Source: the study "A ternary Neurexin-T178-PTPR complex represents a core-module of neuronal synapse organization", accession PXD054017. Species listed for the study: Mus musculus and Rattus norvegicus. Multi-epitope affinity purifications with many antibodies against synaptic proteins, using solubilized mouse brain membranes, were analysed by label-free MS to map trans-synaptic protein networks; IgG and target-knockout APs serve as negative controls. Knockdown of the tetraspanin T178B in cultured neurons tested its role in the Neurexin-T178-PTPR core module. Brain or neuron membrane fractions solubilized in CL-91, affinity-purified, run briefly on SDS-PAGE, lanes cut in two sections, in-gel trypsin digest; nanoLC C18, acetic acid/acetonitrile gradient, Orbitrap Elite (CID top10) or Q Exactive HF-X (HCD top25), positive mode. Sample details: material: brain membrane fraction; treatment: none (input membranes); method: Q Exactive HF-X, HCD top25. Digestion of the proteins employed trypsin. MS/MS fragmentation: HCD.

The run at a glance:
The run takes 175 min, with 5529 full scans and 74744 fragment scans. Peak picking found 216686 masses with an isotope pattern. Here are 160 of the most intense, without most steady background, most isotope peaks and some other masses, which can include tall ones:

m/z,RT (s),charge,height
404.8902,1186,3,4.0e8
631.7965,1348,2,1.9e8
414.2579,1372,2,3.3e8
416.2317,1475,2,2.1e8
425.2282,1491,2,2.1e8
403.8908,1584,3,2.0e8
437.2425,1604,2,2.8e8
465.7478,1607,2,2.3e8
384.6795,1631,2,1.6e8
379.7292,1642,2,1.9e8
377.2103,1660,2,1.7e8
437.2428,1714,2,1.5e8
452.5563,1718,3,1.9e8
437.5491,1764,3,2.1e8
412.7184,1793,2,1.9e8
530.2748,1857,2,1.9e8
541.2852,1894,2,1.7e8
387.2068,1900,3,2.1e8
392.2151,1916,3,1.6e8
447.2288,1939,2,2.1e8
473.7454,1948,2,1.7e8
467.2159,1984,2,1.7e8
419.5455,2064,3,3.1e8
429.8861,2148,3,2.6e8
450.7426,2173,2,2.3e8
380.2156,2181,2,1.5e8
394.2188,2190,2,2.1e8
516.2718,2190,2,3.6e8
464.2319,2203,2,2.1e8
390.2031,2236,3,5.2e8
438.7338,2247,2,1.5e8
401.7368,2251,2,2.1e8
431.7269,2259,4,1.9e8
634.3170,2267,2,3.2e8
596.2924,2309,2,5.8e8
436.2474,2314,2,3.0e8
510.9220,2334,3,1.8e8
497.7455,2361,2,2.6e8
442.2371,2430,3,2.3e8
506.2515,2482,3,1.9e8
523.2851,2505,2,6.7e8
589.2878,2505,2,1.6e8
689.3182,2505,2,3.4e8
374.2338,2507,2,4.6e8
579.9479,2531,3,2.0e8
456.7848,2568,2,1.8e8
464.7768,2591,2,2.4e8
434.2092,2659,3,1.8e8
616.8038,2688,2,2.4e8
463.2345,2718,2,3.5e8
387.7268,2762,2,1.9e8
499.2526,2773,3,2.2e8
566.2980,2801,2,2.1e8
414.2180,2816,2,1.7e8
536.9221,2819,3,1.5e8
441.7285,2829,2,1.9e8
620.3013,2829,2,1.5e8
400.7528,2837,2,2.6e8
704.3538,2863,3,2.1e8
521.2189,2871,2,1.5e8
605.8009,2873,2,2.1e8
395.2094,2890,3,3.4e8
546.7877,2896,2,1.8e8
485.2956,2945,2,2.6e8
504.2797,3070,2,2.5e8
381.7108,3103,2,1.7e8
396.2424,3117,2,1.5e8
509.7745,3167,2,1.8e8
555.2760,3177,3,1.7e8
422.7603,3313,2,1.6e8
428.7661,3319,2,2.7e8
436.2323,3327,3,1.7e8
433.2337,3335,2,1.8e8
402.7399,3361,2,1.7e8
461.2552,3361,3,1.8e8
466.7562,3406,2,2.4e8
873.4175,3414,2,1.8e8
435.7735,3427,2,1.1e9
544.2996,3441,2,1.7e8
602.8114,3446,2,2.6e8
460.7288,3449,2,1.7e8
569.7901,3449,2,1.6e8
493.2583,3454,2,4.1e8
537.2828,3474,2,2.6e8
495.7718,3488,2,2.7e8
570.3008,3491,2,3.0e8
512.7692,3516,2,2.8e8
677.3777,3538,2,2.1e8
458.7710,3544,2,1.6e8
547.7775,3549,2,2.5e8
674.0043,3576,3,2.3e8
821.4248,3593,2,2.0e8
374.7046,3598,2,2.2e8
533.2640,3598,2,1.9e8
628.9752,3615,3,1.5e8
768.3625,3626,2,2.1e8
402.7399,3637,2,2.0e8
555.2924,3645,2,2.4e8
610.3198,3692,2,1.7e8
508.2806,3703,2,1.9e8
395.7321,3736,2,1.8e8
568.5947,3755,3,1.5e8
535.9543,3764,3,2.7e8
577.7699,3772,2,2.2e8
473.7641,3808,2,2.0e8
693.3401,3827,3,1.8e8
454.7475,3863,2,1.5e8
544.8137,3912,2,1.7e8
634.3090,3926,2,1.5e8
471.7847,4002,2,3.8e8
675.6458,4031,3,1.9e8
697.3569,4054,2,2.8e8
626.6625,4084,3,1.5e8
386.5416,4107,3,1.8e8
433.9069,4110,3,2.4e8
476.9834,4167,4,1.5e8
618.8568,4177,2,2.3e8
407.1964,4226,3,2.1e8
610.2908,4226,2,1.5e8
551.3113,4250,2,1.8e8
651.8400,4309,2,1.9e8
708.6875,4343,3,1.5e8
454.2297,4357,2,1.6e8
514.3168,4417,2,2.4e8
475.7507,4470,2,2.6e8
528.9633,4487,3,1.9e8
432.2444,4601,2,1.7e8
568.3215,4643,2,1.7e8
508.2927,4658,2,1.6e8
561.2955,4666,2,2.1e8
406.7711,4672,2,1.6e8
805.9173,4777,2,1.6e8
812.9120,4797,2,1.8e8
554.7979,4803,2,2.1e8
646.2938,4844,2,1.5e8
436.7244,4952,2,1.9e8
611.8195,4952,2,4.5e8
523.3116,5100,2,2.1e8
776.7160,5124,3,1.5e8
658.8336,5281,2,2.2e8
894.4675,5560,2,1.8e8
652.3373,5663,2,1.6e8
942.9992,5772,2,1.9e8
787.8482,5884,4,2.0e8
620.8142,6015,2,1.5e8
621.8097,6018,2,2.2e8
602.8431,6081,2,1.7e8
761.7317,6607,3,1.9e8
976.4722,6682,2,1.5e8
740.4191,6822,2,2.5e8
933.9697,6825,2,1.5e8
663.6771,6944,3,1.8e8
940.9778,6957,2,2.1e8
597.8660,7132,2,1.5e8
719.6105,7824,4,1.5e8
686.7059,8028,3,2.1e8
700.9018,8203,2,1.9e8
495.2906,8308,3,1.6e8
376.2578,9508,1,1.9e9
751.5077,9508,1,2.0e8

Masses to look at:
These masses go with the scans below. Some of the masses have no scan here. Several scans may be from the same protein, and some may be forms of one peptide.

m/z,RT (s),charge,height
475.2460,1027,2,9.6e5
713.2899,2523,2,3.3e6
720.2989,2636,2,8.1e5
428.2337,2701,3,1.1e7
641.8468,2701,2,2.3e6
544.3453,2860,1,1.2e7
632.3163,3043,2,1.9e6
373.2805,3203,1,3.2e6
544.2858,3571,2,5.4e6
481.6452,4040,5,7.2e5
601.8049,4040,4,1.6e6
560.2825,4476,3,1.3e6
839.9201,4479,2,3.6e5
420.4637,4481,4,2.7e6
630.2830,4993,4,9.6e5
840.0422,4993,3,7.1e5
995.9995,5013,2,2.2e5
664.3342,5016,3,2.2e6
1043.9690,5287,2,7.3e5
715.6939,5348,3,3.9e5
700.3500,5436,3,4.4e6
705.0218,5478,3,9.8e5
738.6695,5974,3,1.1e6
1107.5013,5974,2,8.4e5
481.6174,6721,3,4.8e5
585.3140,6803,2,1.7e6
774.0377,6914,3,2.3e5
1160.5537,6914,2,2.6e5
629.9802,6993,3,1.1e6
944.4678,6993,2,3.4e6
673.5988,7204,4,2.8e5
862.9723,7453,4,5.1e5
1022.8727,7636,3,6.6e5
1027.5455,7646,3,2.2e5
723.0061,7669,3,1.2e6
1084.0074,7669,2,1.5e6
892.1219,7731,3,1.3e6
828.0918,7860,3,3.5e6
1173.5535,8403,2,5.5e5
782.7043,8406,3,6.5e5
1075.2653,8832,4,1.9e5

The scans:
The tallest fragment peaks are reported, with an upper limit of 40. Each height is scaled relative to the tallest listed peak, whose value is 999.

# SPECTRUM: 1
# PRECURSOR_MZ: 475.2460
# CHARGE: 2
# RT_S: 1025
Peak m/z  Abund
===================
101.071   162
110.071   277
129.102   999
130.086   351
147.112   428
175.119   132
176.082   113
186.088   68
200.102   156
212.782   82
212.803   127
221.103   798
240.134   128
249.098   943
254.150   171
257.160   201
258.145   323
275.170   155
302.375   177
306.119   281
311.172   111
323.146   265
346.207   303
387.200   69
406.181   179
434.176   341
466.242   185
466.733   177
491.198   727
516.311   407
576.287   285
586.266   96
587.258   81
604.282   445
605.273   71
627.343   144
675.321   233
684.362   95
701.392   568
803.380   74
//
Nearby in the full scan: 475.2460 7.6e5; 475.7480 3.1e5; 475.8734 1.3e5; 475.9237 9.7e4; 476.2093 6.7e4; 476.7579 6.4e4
Interpretation: (-17.03)-QHGQGLAQK [99%]
Protein: Plexin-B1 (Plxnb1, Q8CJH3)
Peak annotations: y1-H2O at 129.10 | b2 at 249.10 | a2 at 221.10 | b5 at 491.20 | y7 at 701.39 | b6 at 604.28 | y1 at 147.11 | y5 at 516.31 | y1-NH3 at 130.09 | b4 at 434.18 | y2-NH3 at 258.15 | y3 at 346.21 | a6 at 576.29 | b3 at 306.12 | imm H at 110.07 | int(HGQ) at 323.15 | b7 at 675.32 | y2-H2O at 257.16 | p-H2O++ at 466.24 | a4 at 406.18 | p-NH3++ at 466.73 | imm Q at 101.07 | int(AQ) at 200.10 | y2 at 275.17 | y6-NH3 at 627.34 | b6-H2O at 586.27 | y7-NH3 at 684.36 | b6-NH3 at 587.26 | b8 at 803.38 | int(GQ) at 186.09

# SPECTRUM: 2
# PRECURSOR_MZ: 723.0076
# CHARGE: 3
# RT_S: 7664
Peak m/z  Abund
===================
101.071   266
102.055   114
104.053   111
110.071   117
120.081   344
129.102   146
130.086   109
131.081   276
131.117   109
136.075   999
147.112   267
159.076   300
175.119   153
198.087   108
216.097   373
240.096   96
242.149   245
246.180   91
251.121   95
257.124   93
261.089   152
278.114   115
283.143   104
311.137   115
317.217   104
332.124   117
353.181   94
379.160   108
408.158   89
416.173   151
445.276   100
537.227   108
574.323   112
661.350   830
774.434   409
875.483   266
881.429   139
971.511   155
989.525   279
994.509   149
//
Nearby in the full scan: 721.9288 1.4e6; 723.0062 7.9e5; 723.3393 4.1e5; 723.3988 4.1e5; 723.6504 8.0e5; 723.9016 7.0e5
Interpretation: SASQYFMEAYNTISEQAVK [99%]
Protein: Disks large-associated protein 1 (Dlgap1, Q9D415)
Peak annotations: imm Y at 136.08 | y6 at 661.35 | y7 at 774.43 | int(SQ) at 216.10 | imm F at 120.08 | b2 at 159.08 | y9 at 989.53 | a2 at 131.08 | y1 at 147.11 | imm Q at 101.07 | y8 at 875.48 | y9-H2O at 971.51 | int(ME) at 261.09 | int(SEQA) at 416.17 | y1-H2O at 129.10 | int(MEA) at 332.12 | int(YF) at 311.14 | int(YN) at 278.11 | imm E at 102.06 | y5 at 574.32 | imm M at 104.05 | y1-NH3 at 130.09 | int(SQY) at 379.16 | int(SQ-H2O) at 198.09 | b5 at 537.23 | y3 at 317.22 | int(YF-CO) at 283.14 | y4 at 445.28 | y2 at 246.18 | int(FME) at 408.16

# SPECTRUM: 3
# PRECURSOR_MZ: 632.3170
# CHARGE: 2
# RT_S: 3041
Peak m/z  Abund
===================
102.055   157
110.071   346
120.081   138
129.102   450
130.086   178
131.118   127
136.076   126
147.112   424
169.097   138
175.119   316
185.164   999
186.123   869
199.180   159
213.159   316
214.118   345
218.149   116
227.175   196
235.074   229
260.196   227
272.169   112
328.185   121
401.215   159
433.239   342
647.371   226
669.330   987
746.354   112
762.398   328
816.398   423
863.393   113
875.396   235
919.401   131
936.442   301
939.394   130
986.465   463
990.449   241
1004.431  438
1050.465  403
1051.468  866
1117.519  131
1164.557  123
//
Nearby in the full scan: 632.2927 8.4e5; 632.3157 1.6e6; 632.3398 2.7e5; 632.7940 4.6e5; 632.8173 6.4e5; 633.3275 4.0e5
Interpretation: VLDC(+71.04)DTISQAK [90%]
Protein: Plexin-B1 (Plxnb1, Q8CJH3)
Peak annotations: a2 at 185.16 | y9 at 1051.47 | y1-H2O at 129.10 | y1 at 147.11 | y4 at 433.24 | y7 at 762.40 | b2 at 213.16 | y8 at 936.44 | y6 at 647.37 | y1-NH3 at 130.09 | b10 at 1117.52 | y10 at 1164.56 | b3 at 328.19 | y2 at 218.15

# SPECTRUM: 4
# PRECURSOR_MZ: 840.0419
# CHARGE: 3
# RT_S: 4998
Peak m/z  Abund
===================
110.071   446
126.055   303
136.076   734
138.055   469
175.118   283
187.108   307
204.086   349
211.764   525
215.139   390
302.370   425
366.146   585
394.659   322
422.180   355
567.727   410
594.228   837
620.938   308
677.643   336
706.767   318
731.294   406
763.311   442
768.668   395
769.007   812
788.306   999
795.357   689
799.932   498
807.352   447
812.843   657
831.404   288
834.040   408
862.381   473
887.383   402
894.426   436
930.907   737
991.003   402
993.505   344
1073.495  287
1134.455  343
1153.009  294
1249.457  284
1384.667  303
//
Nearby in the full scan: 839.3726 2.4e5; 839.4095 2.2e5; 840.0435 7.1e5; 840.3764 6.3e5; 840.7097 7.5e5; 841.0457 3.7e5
Interpretation: VDSADGLHVVLYDC(+57.02)SVGHGDC(+57.02)SR [99%]
Protein: Plexin-B1 (Plxnb1, Q8CJH3)
Peak annotations: y7 at 788.31 | y5 at 594.23 | y21+++ isotope at 769.01 | y16++ at 930.91 | imm Y at 136.08 | b8 at 795.36 | y14++ at 812.84 | y6++ at 366.15 | y15++ at 862.38 | b15-H2O++ at 807.35 | imm H at 110.07 | y13++ at 763.31 | b9 at 894.43 | y10++ at 567.73 | p-H2O+++ at 834.04 | y6 at 731.29 | y8 at 887.38 | y21+++ at 768.67 | y3 at 422.18 | b10 at 993.51 | y10 at 1134.46 | y7++ at 394.66 | y12++ at 706.77 | a2 at 187.11 | b13 at 1384.67 | y19++ at 1073.50 | y11 at 1249.46 | y1 at 175.12

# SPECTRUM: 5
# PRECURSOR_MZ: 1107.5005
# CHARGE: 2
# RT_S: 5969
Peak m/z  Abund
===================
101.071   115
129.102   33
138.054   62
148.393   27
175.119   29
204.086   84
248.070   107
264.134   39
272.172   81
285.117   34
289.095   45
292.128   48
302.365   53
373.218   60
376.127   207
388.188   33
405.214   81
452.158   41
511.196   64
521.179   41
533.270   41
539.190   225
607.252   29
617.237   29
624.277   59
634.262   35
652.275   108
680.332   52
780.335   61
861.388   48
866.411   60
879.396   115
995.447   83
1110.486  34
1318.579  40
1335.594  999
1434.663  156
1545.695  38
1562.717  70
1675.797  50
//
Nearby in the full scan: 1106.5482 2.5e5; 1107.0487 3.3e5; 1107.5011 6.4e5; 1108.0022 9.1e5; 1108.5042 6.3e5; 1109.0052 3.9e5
Interpretation: SC(+57.02)QYLQVPQDEWSGYTPR [99%]
Protein: Disks large-associated protein 1 (Dlgap1, Q9D415)
Peak annotations: y11 at 1335.59 | b4 at 539.19 | b3 at 376.13 | y12 at 1434.66 | b7 at 879.40 | imm Q at 101.07 | b5 at 652.28 | b2 at 248.07 | y8 at 995.45 | int(QYL) at 405.21 | y2 at 272.17 | y13 at 1562.72 | a4 at 511.20 | b6 at 780.34 | y7 at 866.41 | y3 at 373.22 | a5 at 624.28 | y6 at 680.33 | y14 at 1675.80 | int(QY) at 292.13 | b7-H2O at 861.39 | int(C(+57.02)Q) at 289.10 | int(QYLQ) at 533.27 | b4-H2O at 521.18 | int(C(+57.02)QY) at 452.16 | y11-NH3 at 1318.58 | int(QY-CO) at 264.13 | y13-NH3 at 1545.70 | b5-H2O at 634.26 | y9 at 1110.49 | y1 at 175.12

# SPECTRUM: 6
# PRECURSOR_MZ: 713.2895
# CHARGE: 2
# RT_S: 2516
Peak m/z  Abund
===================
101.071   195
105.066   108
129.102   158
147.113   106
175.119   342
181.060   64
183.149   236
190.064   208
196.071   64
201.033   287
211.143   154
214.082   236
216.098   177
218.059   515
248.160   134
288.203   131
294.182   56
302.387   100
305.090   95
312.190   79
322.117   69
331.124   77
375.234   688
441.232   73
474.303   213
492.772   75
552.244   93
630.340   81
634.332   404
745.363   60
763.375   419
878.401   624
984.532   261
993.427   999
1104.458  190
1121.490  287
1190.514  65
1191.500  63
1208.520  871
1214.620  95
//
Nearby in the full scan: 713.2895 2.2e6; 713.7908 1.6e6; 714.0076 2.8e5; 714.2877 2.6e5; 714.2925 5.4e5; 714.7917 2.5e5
Interpretation: GC(+57.02)SQDDEC(+57.02)VSLR [99%]
Protein: Disks large-associated protein 1 (Dlgap1, Q9D415)
Peak annotations: y8 at 993.43 | y10 at 1208.52 | y3 at 375.23 | y7 at 878.40 | b2 at 218.06 | y6 at 763.38 | y5 at 634.33 | y1 at 175.12 | y9 at 1121.49 | y4 at 474.30 | a2 at 190.06 | imm Q at 101.07 | y9-NH3 at 1104.46 | int(SQ) at 216.10 | y2 at 288.20 | b3 at 305.09 | y9-H2O++ at 552.24 | int(SQD) at 331.12 | y10-H2O at 1190.51 | y10-NH3 at 1191.50 | y6-H2O at 745.36

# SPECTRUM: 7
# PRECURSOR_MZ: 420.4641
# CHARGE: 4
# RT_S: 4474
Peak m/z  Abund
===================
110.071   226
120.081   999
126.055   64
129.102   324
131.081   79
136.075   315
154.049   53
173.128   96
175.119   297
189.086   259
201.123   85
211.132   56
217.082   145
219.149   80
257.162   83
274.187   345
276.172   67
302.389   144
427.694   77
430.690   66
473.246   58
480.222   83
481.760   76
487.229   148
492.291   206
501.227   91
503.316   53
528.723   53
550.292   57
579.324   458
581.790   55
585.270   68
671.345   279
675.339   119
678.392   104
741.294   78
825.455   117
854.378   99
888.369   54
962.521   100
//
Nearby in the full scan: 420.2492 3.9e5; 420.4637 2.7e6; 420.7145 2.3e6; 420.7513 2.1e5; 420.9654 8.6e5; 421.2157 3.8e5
Interpretation: LSEYSHHFVSAFVR [99%]
Protein: Plexin-B1 (Plxnb1, Q8CJH3)
Peak annotations: imm F at 120.08 | y5 at 579.32 | y2 at 274.19 | imm Y at 136.08 | y1 at 175.12 | int(SE-CO) at 189.09 | imm H at 110.07 | y4 at 492.29 | int(SE) at 217.08 | y11++ at 675.34 | y7 at 825.46 | y6 at 678.39 | y8 at 962.52 | b7 at 854.38 | a2 at 173.13 | b8++ at 501.23 | b2 at 201.12 | y2-NH3 at 257.16 | b7++ at 427.69 | y8++ at 481.76 | b10-H2O++ at 585.27 | y8-NH3++ at 473.25 | y9++ at 550.29 | y3++ at 211.13

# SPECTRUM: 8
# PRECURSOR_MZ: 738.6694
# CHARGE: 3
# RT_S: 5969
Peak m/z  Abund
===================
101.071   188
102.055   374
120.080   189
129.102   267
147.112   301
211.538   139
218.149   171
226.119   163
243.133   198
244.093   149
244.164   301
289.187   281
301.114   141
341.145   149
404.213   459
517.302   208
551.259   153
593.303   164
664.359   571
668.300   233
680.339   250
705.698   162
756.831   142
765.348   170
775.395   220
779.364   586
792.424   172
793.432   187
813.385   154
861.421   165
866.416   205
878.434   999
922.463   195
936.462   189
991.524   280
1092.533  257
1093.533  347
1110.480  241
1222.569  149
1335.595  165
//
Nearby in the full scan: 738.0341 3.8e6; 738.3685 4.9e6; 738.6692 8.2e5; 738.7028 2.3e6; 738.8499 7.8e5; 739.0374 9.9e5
The same neutral mass as scan 5, at another charge and at about the same time. Recurring here: scan 5's y6, y7, y9 and y11.
Interpretation: SC(+57.02)QYLQVPQDEWSGYTPR [90%]
Protein: Disks large-associated protein 1 (Dlgap1, Q9D415)
Peak annotations: imm E at 102.06 | y6 at 680.34 | y9 at 1110.48 | y11++ at 668.30 | y7 at 866.42 | imm Q at 101.07 | y11 at 1335.60 | y5 at 593.30

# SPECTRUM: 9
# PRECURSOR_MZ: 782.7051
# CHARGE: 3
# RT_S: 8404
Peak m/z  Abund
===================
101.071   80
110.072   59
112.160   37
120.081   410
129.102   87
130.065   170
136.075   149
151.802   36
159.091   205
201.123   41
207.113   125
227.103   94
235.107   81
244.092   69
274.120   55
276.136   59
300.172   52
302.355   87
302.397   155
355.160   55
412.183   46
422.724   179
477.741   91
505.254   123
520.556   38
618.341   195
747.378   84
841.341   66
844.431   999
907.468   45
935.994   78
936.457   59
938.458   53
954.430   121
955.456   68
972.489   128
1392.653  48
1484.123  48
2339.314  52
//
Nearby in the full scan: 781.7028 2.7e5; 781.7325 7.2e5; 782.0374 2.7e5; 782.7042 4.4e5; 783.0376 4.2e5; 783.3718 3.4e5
Interpretation: DQGPEQWLWSFQPELGC(+57.02)LR [90%]
Protein: Plexin-B1 (Plxnb1, Q8CJH3)
Peak annotations: y7 at 844.43 | imm F at 120.08 | imm W at 159.09 | y5 at 618.34 | y7++ at 422.72 | y8 at 972.49 | int(SF-CO) at 207.11 | y4 at 505.25 | b8 at 954.43 | int(PE) at 227.10 | y8-H2O++ at 477.74 | y6 at 747.38 | int(SF) at 235.11 | imm Q at 101.07 | b2 at 244.09 | y8-NH3 at 955.46 | b7 at 841.34 | int(FQ) at 276.14 | int(WS) at 274.12 | int(PEQ) at 355.16 | int(WL) at 300.17 | y11 at 1392.65 | int(QGPE) at 412.18

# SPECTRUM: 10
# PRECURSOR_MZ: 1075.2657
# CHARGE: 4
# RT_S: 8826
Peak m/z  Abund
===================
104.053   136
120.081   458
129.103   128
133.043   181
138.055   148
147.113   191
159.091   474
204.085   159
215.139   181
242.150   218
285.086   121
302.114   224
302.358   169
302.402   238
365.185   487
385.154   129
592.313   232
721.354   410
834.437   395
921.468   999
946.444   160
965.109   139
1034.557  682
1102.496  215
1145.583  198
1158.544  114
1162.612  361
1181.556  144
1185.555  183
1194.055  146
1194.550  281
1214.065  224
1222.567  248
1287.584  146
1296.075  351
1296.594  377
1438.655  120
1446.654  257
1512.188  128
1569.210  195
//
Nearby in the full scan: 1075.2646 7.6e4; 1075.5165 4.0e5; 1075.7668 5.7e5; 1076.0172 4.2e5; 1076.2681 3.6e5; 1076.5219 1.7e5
Interpretation: ELC(+57.02)EENLNPNAHPRPTSQDLAGFWDMLQLSIENISMK [90%]
Protein: Disks large-associated protein 1 (Dlgap1, Q9D415)
Peak annotations: y8 at 921.47 | y9 at 1034.56 | y3 at 365.19 | imm W at 159.09 | imm F at 120.08 | y6 at 721.35 | y7 at 834.44 | y10 at 1162.61 | b21++ isotope at 1194.55 | b25++ at 1446.65 | b22++ at 1222.57 | y5 at 592.31 | int(WD) at 302.11 | int(LQ) at 242.15 | y10-NH3 at 1145.58 | y1 at 147.11 | imm C(cam) at 133.04 | a2 at 215.14 | b21++ at 1194.06 | b23-NH3++ at 1287.58 | imm M at 104.05 | b3-H2O at 385.15 | y1-H2O at 129.10 | b20++ at 1158.54

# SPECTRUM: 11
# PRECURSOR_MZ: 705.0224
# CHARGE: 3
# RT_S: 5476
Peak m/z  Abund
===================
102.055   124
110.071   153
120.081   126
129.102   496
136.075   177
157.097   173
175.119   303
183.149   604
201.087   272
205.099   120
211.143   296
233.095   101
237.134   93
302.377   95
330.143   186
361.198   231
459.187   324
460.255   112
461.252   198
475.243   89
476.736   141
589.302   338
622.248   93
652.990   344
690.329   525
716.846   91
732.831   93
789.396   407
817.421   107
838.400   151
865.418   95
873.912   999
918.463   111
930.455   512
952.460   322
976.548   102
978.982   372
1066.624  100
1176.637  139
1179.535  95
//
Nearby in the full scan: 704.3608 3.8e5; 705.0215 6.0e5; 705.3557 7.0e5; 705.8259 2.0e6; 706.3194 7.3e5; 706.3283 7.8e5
Interpretation: GVPLAQRPDSC(+71.04)TLDVEWR [70%]; else something unlisted [30%]
Protein: Plexin-B1 (Plxnb1, Q8CJH3), if the peptide is right
Peak annotations: y14++ at 873.91 | int(PL-CO) at 183.15 | y15++ at 930.46 | a2 at 129.10 | y16++ at 978.98 | y16+++ at 652.99 | y4 at 589.30 | y1 at 175.12 | int(PL) at 211.14 | y2 at 361.20 | b2 at 157.10 | y13++ at 838.40 | imm E at 102.06 | y7 at 918.46 | y6 at 817.42 | y9 at 1179.54

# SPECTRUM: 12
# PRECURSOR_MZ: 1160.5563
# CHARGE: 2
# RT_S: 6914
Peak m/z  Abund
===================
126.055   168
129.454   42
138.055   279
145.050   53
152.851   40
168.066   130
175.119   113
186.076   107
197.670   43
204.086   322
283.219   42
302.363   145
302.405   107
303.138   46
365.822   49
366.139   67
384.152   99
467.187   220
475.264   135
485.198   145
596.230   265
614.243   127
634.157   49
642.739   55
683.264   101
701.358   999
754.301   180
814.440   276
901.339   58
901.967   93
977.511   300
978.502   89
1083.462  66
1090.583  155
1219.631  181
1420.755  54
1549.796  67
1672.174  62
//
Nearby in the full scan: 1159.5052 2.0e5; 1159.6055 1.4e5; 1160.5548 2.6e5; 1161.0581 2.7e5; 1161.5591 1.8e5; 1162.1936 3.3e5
Interpretation: (-17.03)-QNSATESAESIEIYIPEAQTR [99%]
Protein: Disks large-associated protein 1 (Dlgap1, Q9D415)
Peak annotations: y6 at 701.36 | y8 at 977.51 | y7 at 814.44 | b6-H2O at 596.23 | b5-H2O at 467.19 | y10 at 1219.63 | b8-H2O at 754.30 | y9 at 1090.58 | b5 at 485.20 | y4 at 475.26 | b6 at 614.24 | y1 at 175.12 | b7-H2O at 683.26 | b4 at 384.15 | y8 isotope at 978.50 | b4-H2O at 366.14 | b11-H2O at 1083.46

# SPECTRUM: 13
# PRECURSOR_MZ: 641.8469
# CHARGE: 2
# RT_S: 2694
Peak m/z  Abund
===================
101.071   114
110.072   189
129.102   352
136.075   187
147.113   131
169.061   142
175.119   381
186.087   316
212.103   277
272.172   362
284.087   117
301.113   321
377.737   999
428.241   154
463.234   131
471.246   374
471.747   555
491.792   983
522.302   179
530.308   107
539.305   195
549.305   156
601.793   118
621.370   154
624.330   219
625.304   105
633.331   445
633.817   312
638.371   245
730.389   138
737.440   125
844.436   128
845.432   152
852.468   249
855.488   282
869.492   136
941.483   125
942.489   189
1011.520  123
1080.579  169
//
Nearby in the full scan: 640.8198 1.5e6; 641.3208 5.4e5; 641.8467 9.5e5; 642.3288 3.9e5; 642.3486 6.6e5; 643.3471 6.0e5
Interpretation: GQDLDVVQRPR [99%]
Protein: Plexin-B1 (Plxnb1, Q8CJH3)
Peak annotations: y6++ at 377.74 | y8++ at 491.79 | p-NH3++ at 633.33 | y1 at 175.12 | y2 at 272.17 | b3 at 301.11 | b2 at 186.09 | y7-NH3 at 852.47 | y5-NH3 at 638.37 | y4-NH3 at 539.31 | y9-NH3 at 1080.58 | y9++ at 549.31 | b2-NH3 at 169.06 | y7 at 869.49 | y6-NH3 at 737.44 | b9 at 1011.52 | b3-NH3 at 284.09 | imm Q at 101.07

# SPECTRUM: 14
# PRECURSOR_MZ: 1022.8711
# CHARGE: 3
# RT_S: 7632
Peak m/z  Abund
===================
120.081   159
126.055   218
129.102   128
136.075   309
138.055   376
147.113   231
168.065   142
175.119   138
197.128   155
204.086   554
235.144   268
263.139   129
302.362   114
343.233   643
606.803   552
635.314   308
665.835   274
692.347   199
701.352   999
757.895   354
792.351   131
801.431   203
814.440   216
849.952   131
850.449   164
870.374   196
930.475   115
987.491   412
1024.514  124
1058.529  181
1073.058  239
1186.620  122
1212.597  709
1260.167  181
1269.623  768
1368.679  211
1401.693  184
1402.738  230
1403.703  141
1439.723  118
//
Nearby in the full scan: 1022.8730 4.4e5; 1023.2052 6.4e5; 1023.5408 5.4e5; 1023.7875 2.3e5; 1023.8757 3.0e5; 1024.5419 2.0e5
Interpretation: EDVEYRPLTLNALLAVGPGAGEAQC(+57.02)VPVK [99%]
Protein: Plexin-B1 (Plxnb1, Q8CJH3)
Peak annotations: b12++ at 701.35 | y13 at 1269.62 | y12 at 1212.60 | y3 at 343.23 | y12++ at 606.80 | y9 at 987.49 | b13++ at 757.90 | imm Y at 136.08 | y13++ at 635.31 | b11++ at 665.84 | y1 at 147.11 | b14++ at 814.44 | y14 at 1368.68 | y7 at 801.43 | b12-H2O++ at 692.35 | b12 at 1401.69 | y10 at 1058.53 | b15++ isotope at 850.45 | int(VP) at 197.13 | b15++ at 849.95 | b6 at 792.35 | y1-H2O at 129.10 | y15 at 1439.72 | y8 at 930.48

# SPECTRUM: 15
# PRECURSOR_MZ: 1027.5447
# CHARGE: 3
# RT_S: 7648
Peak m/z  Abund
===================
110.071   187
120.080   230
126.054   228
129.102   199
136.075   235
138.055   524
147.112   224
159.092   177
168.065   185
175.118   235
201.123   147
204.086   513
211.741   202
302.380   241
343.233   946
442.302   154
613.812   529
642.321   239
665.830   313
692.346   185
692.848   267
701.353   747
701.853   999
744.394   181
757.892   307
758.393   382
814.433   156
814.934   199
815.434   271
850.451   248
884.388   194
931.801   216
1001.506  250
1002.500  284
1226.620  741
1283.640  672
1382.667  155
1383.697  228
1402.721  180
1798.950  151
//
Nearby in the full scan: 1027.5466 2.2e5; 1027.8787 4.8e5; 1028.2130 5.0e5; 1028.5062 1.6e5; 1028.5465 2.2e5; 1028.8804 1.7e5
Against scan 14, the neutral mass is about 14.02 Da heavier. Recurring here: that scan's b11++, b12++, b13++, b14++, y1 and y3. Shifted by that mass, divided by the ion's charge: that scan's y7 to 815.43, y9 to 1001.51, y12 to 1226.62, y12++ to 613.81, y13 to 1283.64.
Interpretation: EDVEYRPLTLNALLAVGPGAGEAQC(+71.04)VPVK [70%]; else something unlisted [30%]
Protein: Plexin-B1 (Plxnb1, Q8CJH3), if the peptide is right
Peak annotations: b12++ isotope at 701.85 | y3 at 343.23 | b12++ at 701.35 | y12 at 1226.62 | y13 at 1283.64 | y12++ at 613.81 | b13++ isotope at 758.39 | b11++ at 665.83 | b13++ at 757.89 | b8 at 1002.50 | y7 at 815.43 | b12-NH3++ at 692.85 | y9 at 1001.51 | y13++ at 642.32 | imm Y at 136.08 | b12-H2O at 1383.70 | y1 at 147.11 | b14++ isotope at 814.93 | y1-H2O at 129.10 | b12-H2O++ at 692.35 | y6 at 744.39 | b14++ at 814.43 | y4 at 442.30

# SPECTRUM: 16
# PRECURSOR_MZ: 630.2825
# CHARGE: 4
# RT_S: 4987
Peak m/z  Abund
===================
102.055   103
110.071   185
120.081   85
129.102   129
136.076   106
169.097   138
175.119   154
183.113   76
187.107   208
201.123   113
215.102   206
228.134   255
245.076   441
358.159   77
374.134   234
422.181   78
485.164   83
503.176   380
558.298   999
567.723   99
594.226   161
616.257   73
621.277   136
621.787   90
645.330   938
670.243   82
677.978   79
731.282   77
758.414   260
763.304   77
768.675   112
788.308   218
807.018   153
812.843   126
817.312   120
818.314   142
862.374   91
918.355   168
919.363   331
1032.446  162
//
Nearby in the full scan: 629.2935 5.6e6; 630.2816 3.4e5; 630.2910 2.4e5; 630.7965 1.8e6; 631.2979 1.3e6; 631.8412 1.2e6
The same neutral mass as scan 4, in a different charge state and at about the same time. Recurring here: that scan's y5, y6, y7, y10++, y13++, y14++, y15++ and y21+++.
Interpretation: VDSADGLHVVLYDC(+57.02)SVGHGDC(+57.02)SR [99%]
Protein: Plexin-B1 (Plxnb1, Q8CJH3)
Peak annotations: y7 at 788.31 | a2 at 187.11 | b2 at 215.10 | imm H at 110.07 | y5 at 594.23 | y1 at 175.12 | y22+++ at 807.02 | y14++ at 812.84 | y21+++ at 768.68 | imm Y at 136.08 | y10++ at 567.72 | y15++ at 862.37 | y3 at 422.18 | y13++ at 763.30 | y6 at 731.28

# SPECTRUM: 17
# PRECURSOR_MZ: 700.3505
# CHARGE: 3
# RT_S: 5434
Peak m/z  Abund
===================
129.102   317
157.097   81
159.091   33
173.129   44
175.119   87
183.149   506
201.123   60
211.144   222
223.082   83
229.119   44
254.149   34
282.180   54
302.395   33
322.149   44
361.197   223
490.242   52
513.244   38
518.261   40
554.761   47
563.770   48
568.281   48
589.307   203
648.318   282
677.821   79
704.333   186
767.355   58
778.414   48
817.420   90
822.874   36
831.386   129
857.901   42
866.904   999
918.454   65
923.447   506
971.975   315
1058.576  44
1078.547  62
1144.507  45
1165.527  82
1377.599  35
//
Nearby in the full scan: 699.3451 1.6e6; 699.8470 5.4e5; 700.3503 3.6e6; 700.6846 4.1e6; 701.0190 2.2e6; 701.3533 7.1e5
Interpretation: GVPLAQRPDSC(+57.02)TLDVEWR [99%]
Protein: Plexin-B1 (Plxnb1, Q8CJH3)
Peak annotations: y14++ at 866.90 | int(PL-CO) at 183.15 | y15++ at 923.45 | a2 at 129.10 | y16++ at 971.98 | y16+++ at 648.32 | y2 at 361.20 | int(PL) at 211.14 | y4 at 589.31 | y5 at 704.33 | y13++ at 831.39 | y6 at 817.42 | y1 at 175.12 | y9 at 1165.53 | b2 at 157.10 | int(LD-CO) at 201.12 | y12++ at 767.36 | int(PLA) at 282.18 | y3 at 490.24 | int(LD) at 229.12 | y14-H2O++ at 857.90 | y13-NH3++ at 822.87 | y11 at 1377.60 | b3 at 254.15 | imm W at 159.09

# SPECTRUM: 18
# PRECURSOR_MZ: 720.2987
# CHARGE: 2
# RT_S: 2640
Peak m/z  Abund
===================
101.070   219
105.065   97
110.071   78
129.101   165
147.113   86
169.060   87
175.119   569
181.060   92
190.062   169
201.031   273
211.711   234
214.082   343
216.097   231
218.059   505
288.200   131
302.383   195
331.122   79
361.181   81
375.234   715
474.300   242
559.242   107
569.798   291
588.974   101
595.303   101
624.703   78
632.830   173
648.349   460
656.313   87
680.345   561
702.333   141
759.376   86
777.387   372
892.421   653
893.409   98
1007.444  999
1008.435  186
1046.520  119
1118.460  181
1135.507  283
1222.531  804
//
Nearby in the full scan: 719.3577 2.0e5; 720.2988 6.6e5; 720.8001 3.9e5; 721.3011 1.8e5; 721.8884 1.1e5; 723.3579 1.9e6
Against scan 6, this peptide measures about 14.02 Da heavier. Recurring here: scan 6's b2, y1, y2, y3 and y4. Shifted by that mass: that scan's y5 to 648.35, y6 to 777.39, y7 to 892.42, y8 to 1007.44, y9 to 1135.51.
Interpretation: GC(+57.02)SQDDEC(+71.04)VSLR [90%]
Protein: Disks large-associated protein 1 (Dlgap1, Q9D415)
Peak annotations: y8 at 1007.44 | y10 at 1222.53 | y3 at 375.23 | y7 at 892.42 | y1 at 175.12 | b2 at 218.06 | y5 at 648.35 | y6 at 777.39 | y9 at 1135.51 | y4 at 474.30 | int(SQ) at 216.10 | imm Q at 101.07 | y8 isotope at 1008.44 | y9-NH3 at 1118.46 | a2 at 190.06 | y2 at 288.20 | y9-H2O++ at 559.24 | y6-H2O at 759.38 | int(SQD) at 331.12

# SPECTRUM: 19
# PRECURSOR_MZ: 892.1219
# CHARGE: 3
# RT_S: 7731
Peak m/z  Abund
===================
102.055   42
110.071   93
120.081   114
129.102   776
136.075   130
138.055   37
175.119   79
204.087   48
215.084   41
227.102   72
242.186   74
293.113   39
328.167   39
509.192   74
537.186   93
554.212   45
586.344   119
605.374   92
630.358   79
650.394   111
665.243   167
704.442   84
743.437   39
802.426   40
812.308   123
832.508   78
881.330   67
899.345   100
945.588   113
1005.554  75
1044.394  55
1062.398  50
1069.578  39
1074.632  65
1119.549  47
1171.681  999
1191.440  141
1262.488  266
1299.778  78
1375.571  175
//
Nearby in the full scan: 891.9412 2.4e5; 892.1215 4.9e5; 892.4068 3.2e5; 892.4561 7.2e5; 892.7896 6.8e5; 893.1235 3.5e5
Interpretation: C(+57.02)Q(-17.03)QHQFSYEALKPELQVGLFLR [30%]; else C(+57.02)QQ(-17.03)HQFSYEALKPELQVGLFLR [30%]; else C(+57.02)QQHQ(-17.03)FSYEALKPELQVGLFLR [15%]; else something unlisted [25%]
These differ only in where the modification sits.
Protein: Plexin-B1 (Plxnb1, Q8CJH3), if the peptide is right
Peak annotations under the best match: y10 at 1171.68 | b10 at 1262.49 | b11 at 1375.57 | b5 at 665.24 | b9 at 1191.44 | imm Y at 136.08 | b6 at 812.31 | y10++ at 586.34 | imm F at 120.08 | y8 at 945.59 | y11++ at 650.39 | b7 at 899.35 | b4 at 537.19 | imm H at 110.07 | y5 at 605.37 | y6 at 704.44 | y1 at 175.12 | y7 at 832.51 | y11 at 1299.78 | y17++ at 1005.55 | int(LK) at 242.19 | a4 at 509.19 | int(PE) at 227.10 | b7-H2O at 881.33 | y9 at 1074.63 | b8-H2O at 1044.39 | b8 at 1062.40 | imm E at 102.06 | y18++ at 1069.58 | int(YE) at 293.11

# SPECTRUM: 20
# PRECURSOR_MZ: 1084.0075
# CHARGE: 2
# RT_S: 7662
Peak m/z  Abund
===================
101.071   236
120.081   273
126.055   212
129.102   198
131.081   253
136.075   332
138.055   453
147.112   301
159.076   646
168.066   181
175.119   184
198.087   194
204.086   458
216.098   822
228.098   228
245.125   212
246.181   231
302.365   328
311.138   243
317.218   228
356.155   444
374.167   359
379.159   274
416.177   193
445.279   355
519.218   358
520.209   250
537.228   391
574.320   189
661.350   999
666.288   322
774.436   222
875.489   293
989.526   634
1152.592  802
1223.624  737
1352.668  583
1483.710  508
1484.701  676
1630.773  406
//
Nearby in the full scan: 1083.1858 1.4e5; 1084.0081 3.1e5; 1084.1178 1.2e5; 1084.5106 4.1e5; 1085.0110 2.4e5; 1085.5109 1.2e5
Same neutral mass as scan 2, in a different charge state and at about the same time. The peaks in common include scan 2's y2, y3, y4, y5, y6, y7, y8 and y9.
Interpretation: SASQYFMEAYNTISEQAVK [99%]
Protein: Disks large-associated protein 1 (Dlgap1, Q9D415)
Peak annotations: y6 at 661.35 | int(SQ) at 216.10 | y10 at 1152.59 | y11 at 1223.62 | y13 isotope at 1484.70 | b2 at 159.08 | y9 at 989.53 | y12 at 1352.67 | y13 at 1483.71 | b4-H2O at 356.16 | y14 at 1630.77 | b5 at 537.23 | b4 at 374.17 | b5-H2O at 519.22 | y4 at 445.28 | imm Y at 136.08 | b6-H2O at 666.29 | y1 at 147.11 | y8 at 875.49 | int(SQY) at 379.16 | imm F at 120.08 | a2 at 131.08 | b5-NH3 at 520.21 | int(YF) at 311.14 | imm Q at 101.07 | y2 at 246.18 | b3-H2O at 228.10 | y3 at 317.22 | y7 at 774.44 | y1-H2O at 129.10 | int(SQ-H2O) at 198.09 | int(SEQA) at 416.18 | y5 at 574.32

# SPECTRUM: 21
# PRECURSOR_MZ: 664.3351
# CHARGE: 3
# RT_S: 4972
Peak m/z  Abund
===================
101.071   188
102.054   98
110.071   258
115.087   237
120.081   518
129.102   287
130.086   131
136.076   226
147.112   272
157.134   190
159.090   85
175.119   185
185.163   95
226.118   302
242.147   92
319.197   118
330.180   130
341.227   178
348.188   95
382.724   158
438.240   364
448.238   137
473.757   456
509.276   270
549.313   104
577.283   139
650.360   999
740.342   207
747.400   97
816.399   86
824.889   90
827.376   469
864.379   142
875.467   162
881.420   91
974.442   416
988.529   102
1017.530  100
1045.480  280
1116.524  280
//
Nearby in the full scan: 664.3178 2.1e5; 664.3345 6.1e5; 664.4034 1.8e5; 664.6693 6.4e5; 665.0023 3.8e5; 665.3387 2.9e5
Interpretation: ALRPPDPQAAFSYEETAK [99%]
Protein: Plexin-B1 (Plxnb1, Q8CJH3)
Peak annotations: b6 at 650.36 | imm F at 120.08 | y7 at 827.38 | b9++ at 473.76 | y8 at 974.44 | b8++ at 438.24 | int(PQ) at 226.12 | y1-H2O at 129.10 | y9 at 1045.48 | y10 at 1116.52 | y1 at 147.11 | b10++ at 509.28 | imm Y at 136.08 | y6 at 740.34 | a2 at 157.13 | imm Q at 101.07 | b3 at 341.23 | b8 at 875.47 | y5 at 577.28 | y4 at 448.24 | y1-NH3 at 130.09 | y3 at 319.20 | imm E at 102.05

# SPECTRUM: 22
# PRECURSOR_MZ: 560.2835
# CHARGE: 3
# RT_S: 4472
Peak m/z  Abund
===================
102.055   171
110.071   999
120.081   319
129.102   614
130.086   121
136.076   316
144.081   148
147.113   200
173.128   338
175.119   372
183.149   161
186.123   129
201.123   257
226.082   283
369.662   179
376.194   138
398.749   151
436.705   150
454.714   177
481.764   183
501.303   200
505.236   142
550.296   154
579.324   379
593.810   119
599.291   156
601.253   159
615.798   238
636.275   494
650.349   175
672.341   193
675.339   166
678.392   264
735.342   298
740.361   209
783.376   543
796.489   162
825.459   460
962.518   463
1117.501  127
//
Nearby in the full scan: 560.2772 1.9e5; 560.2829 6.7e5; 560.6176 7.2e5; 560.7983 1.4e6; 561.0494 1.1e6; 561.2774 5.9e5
The same neutral mass as scan 7, at another charge and at about the same time. The peaks in common include scan 7's y1, y5, y6, y7, y8, y8++, y9++ and y11++.
Interpretation: LSEYSHHFVSAFVR [99%]
Protein: Plexin-B1 (Plxnb1, Q8CJH3)
Peak annotations: imm H at 110.07 | y13++ at 783.38 | y8 at 962.52 | y7 at 825.46 | y5 at 579.32 | y1 at 175.12 | a2 at 173.13 | imm F at 120.08 | imm Y at 136.08 | y6 at 678.39 | b2 at 201.12 | y8++ at 481.76 | imm E at 102.06 | y11++ at 675.34 | y9++ at 550.30 | y10++ at 593.81
Probably mixed in: KSLDKDPLLLSGTHVMEGSGR, 4+, precursor 560.80. Ions: y4 at 376.19 | y5 at 505.24 | y6 at 636.28 | y7 at 735.34 | y11 at 1117.50

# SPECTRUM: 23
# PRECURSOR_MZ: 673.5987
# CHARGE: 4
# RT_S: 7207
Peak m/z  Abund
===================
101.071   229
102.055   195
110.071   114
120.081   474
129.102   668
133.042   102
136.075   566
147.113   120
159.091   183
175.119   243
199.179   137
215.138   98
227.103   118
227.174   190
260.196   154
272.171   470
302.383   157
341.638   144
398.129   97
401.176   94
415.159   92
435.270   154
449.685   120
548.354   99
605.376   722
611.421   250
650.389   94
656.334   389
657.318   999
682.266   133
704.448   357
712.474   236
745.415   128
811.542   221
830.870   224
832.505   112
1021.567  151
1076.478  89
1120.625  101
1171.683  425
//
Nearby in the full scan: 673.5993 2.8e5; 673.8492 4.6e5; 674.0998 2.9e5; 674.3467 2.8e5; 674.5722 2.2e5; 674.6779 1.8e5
Interpretation: C(+57.02)QQHQFSYEALKPELQVGLFLR [90%]
Protein: Plexin-B1 (Plxnb1, Q8CJH3)
Peak annotations: y5 at 605.38 | imm Y at 136.08 | imm F at 120.08 | y10 at 1171.68 | y6 at 704.45 | y1 at 175.12 | imm Q at 101.07 | imm E at 102.06 | y3 at 435.27 | b5++ at 341.64 | b5 at 682.27 | b7-H2O++ at 449.69 | int(PE) at 227.10 | imm H at 110.07 | y7 at 832.51 | a1 at 133.04 | y4 at 548.35 | y11++ at 650.39

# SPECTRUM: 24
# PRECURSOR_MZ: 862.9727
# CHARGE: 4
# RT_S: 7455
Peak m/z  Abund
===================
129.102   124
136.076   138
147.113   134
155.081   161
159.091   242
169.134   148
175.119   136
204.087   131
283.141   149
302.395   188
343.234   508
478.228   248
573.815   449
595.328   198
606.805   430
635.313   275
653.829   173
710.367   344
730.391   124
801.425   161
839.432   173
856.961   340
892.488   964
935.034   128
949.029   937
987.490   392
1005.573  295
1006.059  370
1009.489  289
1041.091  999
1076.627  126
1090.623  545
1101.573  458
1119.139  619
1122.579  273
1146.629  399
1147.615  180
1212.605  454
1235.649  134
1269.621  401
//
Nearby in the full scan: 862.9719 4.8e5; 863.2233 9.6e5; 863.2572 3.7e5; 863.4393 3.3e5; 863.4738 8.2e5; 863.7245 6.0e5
Against scan 14, this peptide measures about 382.27 Da heavier. Recurring here: that scan's y1, y3, y7, y9, y12, y12++, y13 and y13++. Moved by the same mass, divided by the ion's charge: that scan's b11++ to 856.96 (b14++ here), b12++ to 892.49 (b15++ here), b13++ to 949.03 (b16++ here), b14++ to 1005.57 (b17++ here), b15++ to 1041.09 (b18++ here).
Interpretation: LLREDVEYRPLTLNALLAVGPGAGEAQC(+57.02)VPVK [90%]
Protein: Plexin-B1 (Plxnb1, Q8CJH3)
Peak annotations: b18++ at 1041.09 | b15++ at 892.49 | b16++ at 949.03 | b20++ at 1119.14 | b19++ at 1090.62 | y3 at 343.23 | y12 at 1212.61 | y12++ at 606.81 | y13 at 1269.62 | y9 at 987.49 | b17++ isotope at 1006.06 | b14++ at 856.96 | b17++ at 1005.57 | y13++ at 635.31 | b15+++ at 595.33 | int(GP) at 155.08 | y7 at 801.43 | int(GPGA) at 283.14 | imm Y at 136.08 | y1 at 147.11 | y1-H2O at 129.10 | y6 at 730.39

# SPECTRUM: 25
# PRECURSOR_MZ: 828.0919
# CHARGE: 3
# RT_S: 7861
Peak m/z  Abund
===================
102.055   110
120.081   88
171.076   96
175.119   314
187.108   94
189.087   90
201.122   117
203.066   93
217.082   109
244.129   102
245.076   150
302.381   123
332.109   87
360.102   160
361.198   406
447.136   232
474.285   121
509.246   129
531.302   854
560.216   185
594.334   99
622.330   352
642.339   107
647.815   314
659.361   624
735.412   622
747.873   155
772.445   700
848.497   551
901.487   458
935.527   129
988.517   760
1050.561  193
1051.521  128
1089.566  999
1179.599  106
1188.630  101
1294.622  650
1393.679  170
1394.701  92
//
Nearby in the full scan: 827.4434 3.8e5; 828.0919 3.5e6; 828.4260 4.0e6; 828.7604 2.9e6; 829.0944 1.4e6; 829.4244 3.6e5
Interpretation: SGVAGHLILSDEDVTSELQGLWR [99%]
Protein: Plexin-B1 (Plxnb1, Q8CJH3)
Peak annotations: y9 at 1089.57 | y4 at 531.30 | y8 at 988.52 | y6 at 772.45 | b13 at 1294.62 | y5 at 659.36 | b8 at 735.41 | b9 at 848.50 | y7 at 901.49 | y2 at 361.20 | b7 at 622.33 | y1 at 175.12 | b13++ at 647.82 | int(SDED) at 447.14 | b11 at 1050.56 | int(DED) at 360.10 | b15++ at 747.87 | int(DE) at 245.08 | b6 at 509.25 | b10 at 935.53 | y3 at 474.29 | int(LS) at 201.12 | imm E at 102.06 | int(SE) at 217.08 | y5-NH3 at 642.34 | b12 at 1179.60 | b3 at 244.13 | y10 at 1188.63 | a7 at 594.33 | int(TS-H2O) at 171.08 | int(SD) at 203.07 | int(TS) at 189.09 | int(SDE) at 332.11

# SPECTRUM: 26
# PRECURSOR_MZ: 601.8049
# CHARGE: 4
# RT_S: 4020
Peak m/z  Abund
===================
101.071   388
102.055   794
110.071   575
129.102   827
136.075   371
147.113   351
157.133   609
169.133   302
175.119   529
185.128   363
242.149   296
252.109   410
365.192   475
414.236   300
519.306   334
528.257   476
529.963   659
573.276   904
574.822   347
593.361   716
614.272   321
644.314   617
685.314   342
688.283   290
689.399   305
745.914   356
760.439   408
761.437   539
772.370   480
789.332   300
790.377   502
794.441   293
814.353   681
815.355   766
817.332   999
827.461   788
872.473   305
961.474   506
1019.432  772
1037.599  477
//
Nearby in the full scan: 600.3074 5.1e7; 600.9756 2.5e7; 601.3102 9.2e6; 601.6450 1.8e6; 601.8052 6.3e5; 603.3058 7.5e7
Interpretation: NHLYC(+57.02)EPPVEQPLPHPHALR [99%]
Protein: Plexin-B1 (Plxnb1, Q8CJH3)
Peak annotations: b6 at 817.33 | imm E at 102.06 | y7 at 827.46 | y14+++ at 529.96 | int(AL-CO) at 157.13 | imm H at 110.07 | y1 at 175.12 | y9 at 1037.60 | b4 at 528.26 | b3 at 365.19 | b2 at 252.11 | imm Q at 101.07 | imm Y at 136.08 | int(AL) at 185.13 | y13++ at 745.91 | y10-NH3++ at 574.82 | y9++ at 519.31 | a6 at 789.33 | y7++ at 414.24 | y14++ at 794.44 | b5 at 688.28

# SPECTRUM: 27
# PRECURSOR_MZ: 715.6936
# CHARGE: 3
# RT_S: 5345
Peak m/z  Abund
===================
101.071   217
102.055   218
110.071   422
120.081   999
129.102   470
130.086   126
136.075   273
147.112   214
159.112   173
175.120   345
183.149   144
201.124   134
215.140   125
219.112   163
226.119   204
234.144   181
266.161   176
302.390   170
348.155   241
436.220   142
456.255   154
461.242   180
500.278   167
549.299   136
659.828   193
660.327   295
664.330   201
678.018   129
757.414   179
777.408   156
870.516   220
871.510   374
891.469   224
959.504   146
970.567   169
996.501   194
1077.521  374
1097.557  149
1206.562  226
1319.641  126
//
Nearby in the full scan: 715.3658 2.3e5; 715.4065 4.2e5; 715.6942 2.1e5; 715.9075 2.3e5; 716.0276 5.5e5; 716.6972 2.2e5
Interpretation: HKPGSVFSVEGENLDLAMSK [99%]
Protein: Plexin-B1 (Plxnb1, Q8CJH3)
Peak annotations: imm F at 120.08 | y1-H2O at 129.10 | imm H at 110.07 | y10 at 1077.52 | y3-NH3 at 348.16 | y11 at 1206.56 | imm E at 102.06 | y1 at 147.11 | y6 at 664.33 | y2 at 234.14 | b2 at 266.16 | y7 at 777.41 | y4 at 436.22 | y5 at 549.30 | y1-NH3 at 130.09

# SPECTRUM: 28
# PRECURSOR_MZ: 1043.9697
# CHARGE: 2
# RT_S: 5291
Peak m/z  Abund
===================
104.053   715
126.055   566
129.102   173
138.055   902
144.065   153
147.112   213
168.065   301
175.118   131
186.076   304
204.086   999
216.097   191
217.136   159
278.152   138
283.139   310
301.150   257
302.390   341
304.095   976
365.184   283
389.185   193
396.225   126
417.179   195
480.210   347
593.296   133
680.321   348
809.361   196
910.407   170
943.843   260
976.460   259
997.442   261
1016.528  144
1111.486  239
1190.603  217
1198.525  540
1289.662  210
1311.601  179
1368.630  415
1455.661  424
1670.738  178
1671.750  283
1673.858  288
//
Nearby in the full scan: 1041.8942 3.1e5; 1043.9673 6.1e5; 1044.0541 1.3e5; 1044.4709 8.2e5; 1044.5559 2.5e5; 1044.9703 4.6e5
Interpretation: GDMISQSGLSNSTESLDSMK [99%]
Protein: Disks large-associated protein 1 (Dlgap1, Q9D415)
Peak annotations: b3 at 304.10 | imm M at 104.05 | y11 at 1198.53 | y14 at 1455.66 | y13 at 1368.63 | y6 at 680.32 | y4 at 480.21 | y3 at 365.18 | y16 isotope at 1671.75 | y9 at 997.44 | y10 at 1111.49 | y1 at 147.11 | y7 at 809.36 | b4 at 417.18 | a4 at 389.19 | int(SQ) at 216.10 | y12 at 1311.60 | y16 at 1670.74 | y1-H2O at 129.10 | y8 at 910.41 | y2 at 278.15 | y5 at 593.30

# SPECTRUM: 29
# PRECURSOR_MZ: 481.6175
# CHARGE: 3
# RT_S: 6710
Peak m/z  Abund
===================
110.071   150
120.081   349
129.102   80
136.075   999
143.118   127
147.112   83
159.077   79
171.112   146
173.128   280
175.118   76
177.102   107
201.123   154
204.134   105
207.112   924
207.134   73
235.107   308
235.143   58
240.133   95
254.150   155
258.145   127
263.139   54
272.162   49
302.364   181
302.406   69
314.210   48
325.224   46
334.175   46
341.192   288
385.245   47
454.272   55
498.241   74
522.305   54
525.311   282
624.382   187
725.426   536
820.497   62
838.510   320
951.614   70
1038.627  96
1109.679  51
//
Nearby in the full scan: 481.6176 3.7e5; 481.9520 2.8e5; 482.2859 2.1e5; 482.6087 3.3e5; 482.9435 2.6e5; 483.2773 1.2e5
Interpretation: AYVASLLTVALHGK [99%]
Protein: Plexin-B1 (Plxnb1, Q8CJH3)
Peak annotations: imm Y at 136.08 | a2 at 207.11 | y7 at 725.43 | y8 at 838.51 | b2 at 235.11 | y3 at 341.19 | y5 at 525.31 | int(SL-CO) at 173.13 | y6 at 624.38 | int(ASL-H2O) at 254.15 | int(SL) at 201.12 | imm H at 110.07 | int(VA) at 171.11 | int(VA-CO) at 143.12 | int(VAS) at 258.15 | y2 at 204.13 | y10 at 1038.63 | int(VAS-H2O) at 240.13 | y1 at 147.11 | y1-H2O at 129.10 | int(AS) at 159.08 | y8-H2O at 820.50 | int(YV-CO) at 235.14 | y4 at 454.27 | int(YV) at 263.14 | y11 at 1109.68 | int(ASL) at 272.16 | int(SLL) at 314.21 | int(ASLL) at 385.25 | b3 at 334.18

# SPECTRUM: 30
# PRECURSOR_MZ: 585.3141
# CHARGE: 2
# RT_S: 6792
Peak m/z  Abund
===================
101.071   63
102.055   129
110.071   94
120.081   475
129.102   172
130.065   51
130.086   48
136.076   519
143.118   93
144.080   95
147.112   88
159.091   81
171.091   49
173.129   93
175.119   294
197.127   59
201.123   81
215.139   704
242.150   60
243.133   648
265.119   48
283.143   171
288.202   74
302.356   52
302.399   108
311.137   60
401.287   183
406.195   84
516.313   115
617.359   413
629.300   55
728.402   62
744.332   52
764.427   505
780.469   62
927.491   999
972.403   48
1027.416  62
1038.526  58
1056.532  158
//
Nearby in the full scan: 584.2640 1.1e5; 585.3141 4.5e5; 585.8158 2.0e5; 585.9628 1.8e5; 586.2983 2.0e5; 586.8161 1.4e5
Interpretation: LEYFTDILR [99%]
Protein: Plexin-B1 (Plxnb1, Q8CJH3)
Peak annotations: y7 at 927.49 | a2 at 215.14 | b2 at 243.13 | imm Y at 136.08 | y6 at 764.43 | imm F at 120.08 | y5 at 617.36 | y1 at 175.12 | y3 at 401.29 | int(YF-CO) at 283.14 | y8 at 1056.53 | imm E at 102.06 | y4 at 516.31 | b3 at 406.20 | y2 at 288.20 | int(YF) at 311.14 | y8-H2O at 1038.53

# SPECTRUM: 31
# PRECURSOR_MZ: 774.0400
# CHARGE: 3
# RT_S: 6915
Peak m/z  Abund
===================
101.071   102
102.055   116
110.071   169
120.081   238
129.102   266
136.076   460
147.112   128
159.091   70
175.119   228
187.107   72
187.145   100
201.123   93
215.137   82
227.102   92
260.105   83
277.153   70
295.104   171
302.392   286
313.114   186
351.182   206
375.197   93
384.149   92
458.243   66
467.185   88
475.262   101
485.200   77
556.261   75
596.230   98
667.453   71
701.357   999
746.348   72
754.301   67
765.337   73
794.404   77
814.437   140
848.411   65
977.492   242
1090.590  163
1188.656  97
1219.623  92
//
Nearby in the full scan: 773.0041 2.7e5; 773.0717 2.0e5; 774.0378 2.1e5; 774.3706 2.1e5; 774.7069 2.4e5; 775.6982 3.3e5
Same neutral mass as scan 12, in a different charge state and at about the same time. Recurring here: scan 12's b5, y1, y4, y6, y7, y8, y9 and y10.
Interpretation: (-17.03)-QNSATESAESIEIYIPEAQTR [99%]
Protein: Disks large-associated protein 1 (Dlgap1, Q9D415)
Peak annotations: y6 at 701.36 | imm Y at 136.08 | y8 at 977.49 | y1 at 175.12 | y6++ at 351.18 | b3 at 313.11 | b3-H2O at 295.10 | y9 at 1090.59 | y7 at 814.44 | imm E at 102.06 | imm Q at 101.07 | y4 at 475.26 | b6-H2O at 596.23 | int(SI) at 201.12 | y10 at 1219.62 | b4 at 384.15 | int(PE) at 227.10 | b5-H2O at 467.19 | b5 at 485.20 | int(IY) at 277.15 | b8-H2O at 754.30 | y4-NH3 at 458.24

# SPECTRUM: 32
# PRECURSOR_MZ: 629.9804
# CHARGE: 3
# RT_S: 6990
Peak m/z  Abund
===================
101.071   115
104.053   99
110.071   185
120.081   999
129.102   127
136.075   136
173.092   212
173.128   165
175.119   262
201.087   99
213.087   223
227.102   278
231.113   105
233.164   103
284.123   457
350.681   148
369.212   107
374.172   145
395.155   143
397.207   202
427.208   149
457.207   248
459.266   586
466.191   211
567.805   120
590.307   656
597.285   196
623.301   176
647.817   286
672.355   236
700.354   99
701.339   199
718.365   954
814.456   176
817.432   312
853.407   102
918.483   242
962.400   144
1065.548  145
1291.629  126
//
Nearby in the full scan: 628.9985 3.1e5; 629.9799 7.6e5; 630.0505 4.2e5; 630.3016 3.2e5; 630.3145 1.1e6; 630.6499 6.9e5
Interpretation: EAPDALPEFTVQMGNLR [99%]
Protein: Plexin-B1 (Plxnb1, Q8CJH3)
Peak annotations: imm F at 120.08 | y6 at 718.37 | y5 at 590.31 | y4 at 459.27 | int(APD) at 284.12 | y7 at 817.43 | int(PE) at 227.10 | y1 at 175.12 | y8 at 918.48 | int(PD) at 213.09 | a2 at 173.09 | b5-H2O at 466.19 | int(PDAL) at 397.21 | y6-NH3 at 701.34 | b6 at 597.29 | int(PDALPE) at 623.30 | int(PEF) at 374.17 | y9 at 1065.55 | b4-H2O at 395.16 | imm Q at 101.07 | b2 at 201.09 | imm M at 104.05

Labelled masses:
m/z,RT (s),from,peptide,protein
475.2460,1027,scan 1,(-17.03)-QHGQGLAQK,Plxnb1
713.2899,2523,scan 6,GC(+57.02)SQDDEC(+57.02)VSLR,Dlgap1
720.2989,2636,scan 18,GC(+57.02)SQDDEC(+71.04)VSLR,Dlgap1
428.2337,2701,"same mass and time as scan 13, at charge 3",GQDLDVVQRPR,Plxnb1
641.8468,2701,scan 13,GQDLDVVQRPR,Plxnb1
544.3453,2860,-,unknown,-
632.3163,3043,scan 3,VLDC(+71.04)DTISQAK,Plxnb1
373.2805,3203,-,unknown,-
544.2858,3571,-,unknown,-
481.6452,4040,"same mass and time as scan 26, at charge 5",NHLYC(+57.02)EPPVEQPLPHPHALR,Plxnb1
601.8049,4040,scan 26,NHLYC(+57.02)EPPVEQPLPHPHALR,Plxnb1
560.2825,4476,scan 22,LSEYSHHFVSAFVR,Plxnb1
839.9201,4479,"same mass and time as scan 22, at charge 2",LSEYSHHFVSAFVR,Plxnb1
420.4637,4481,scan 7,LSEYSHHFVSAFVR,Plxnb1
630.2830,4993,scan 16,VDSADGLHVVLYDC(+57.02)SVGHGDC(+57.02)SR,Plxnb1
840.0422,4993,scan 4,VDSADGLHVVLYDC(+57.02)SVGHGDC(+57.02)SR,Plxnb1
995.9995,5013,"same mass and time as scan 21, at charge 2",ALRPPDPQAAFSYEETAK,Plxnb1
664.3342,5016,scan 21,ALRPPDPQAAFSYEETAK,Plxnb1
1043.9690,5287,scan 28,GDMISQSGLSNSTESLDSMK,Dlgap1
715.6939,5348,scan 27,HKPGSVFSVEGENLDLAMSK,Plxnb1
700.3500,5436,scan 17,GVPLAQRPDSC(+57.02)TLDVEWR,Plxnb1
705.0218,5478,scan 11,GVPLAQRPDSC(+71.04)TLDVEWR (uncertain),"Plxnb1, if the peptide is right"
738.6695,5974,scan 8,SC(+57.02)QYLQVPQDEWSGYTPR,Dlgap1
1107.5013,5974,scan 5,SC(+57.02)QYLQVPQDEWSGYTPR,Dlgap1
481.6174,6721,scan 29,AYVASLLTVALHGK,Plxnb1
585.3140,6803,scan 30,LEYFTDILR,Plxnb1
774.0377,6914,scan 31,(-17.03)-QNSATESAESIEIYIPEAQTR,Dlgap1
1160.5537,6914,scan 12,(-17.03)-QNSATESAESIEIYIPEAQTR,Dlgap1
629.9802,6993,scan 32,EAPDALPEFTVQMGNLR,Plxnb1
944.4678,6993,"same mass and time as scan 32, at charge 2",EAPDALPEFTVQMGNLR,Plxnb1
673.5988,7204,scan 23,C(+57.02)QQHQFSYEALKPELQVGLFLR,Plxnb1
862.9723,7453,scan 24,LLREDVEYRPLTLNALLAVGPGAGEAQC(+57.02)VPVK,Plxnb1
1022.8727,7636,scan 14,EDVEYRPLTLNALLAVGPGAGEAQC(+57.02)VPVK,Plxnb1
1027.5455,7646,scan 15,EDVEYRPLTLNALLAVGPGAGEAQC(+71.04)VPVK (uncertain),"Plxnb1, if the peptide is right"
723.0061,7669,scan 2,SASQYFMEAYNTISEQAVK,Dlgap1
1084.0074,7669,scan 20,SASQYFMEAYNTISEQAVK,Dlgap1
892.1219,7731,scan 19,C(+57.02)Q(-17.03)QHQFSYEALKPELQVGLFLR (only a guess),"Plxnb1, if the peptide is right"
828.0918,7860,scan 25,SGVAGHLILSDEDVTSELQGLWR,Plxnb1
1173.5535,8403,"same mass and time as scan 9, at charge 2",DQGPEQWLWSFQPELGC(+57.02)LR,Plxnb1
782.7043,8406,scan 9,DQGPEQWLWSFQPELGC(+57.02)LR,Plxnb1
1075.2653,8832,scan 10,ELC(+57.02)EENLNPNAHPRPTSQDLAGFWDMLQLSIENISMK,Dlgap1

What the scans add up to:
- Scans 1, 3, 4, 7, 9, 13, 14, 16, 17, 21, 22, 23, 24, 25, 26, 27, 29, 30 and 32: 17 peptides of Plexin-B1 (Plxnb1, Q8CJH3). These scans cover residues 188-205, 211-224, 517-535, 979-1000, 1007-1029, 1272-1282, 1291-1299, 1378-1397, 1417-1453, 1619-1641, 1723-1765 and 1775-1815 of its 2119 residues. Scans 11, 15 and 19 may belong here too.
- Scans 2, 5, 6, 8, 10, 12, 18, 20, 28 and 31: 6 peptides of Disks large-associated protein 1 (Dlgap1, Q9D415). These scans cover residues 237-255, 320-337, 507-518, 594-613, 866-902 and 971-991 of its 992 residues.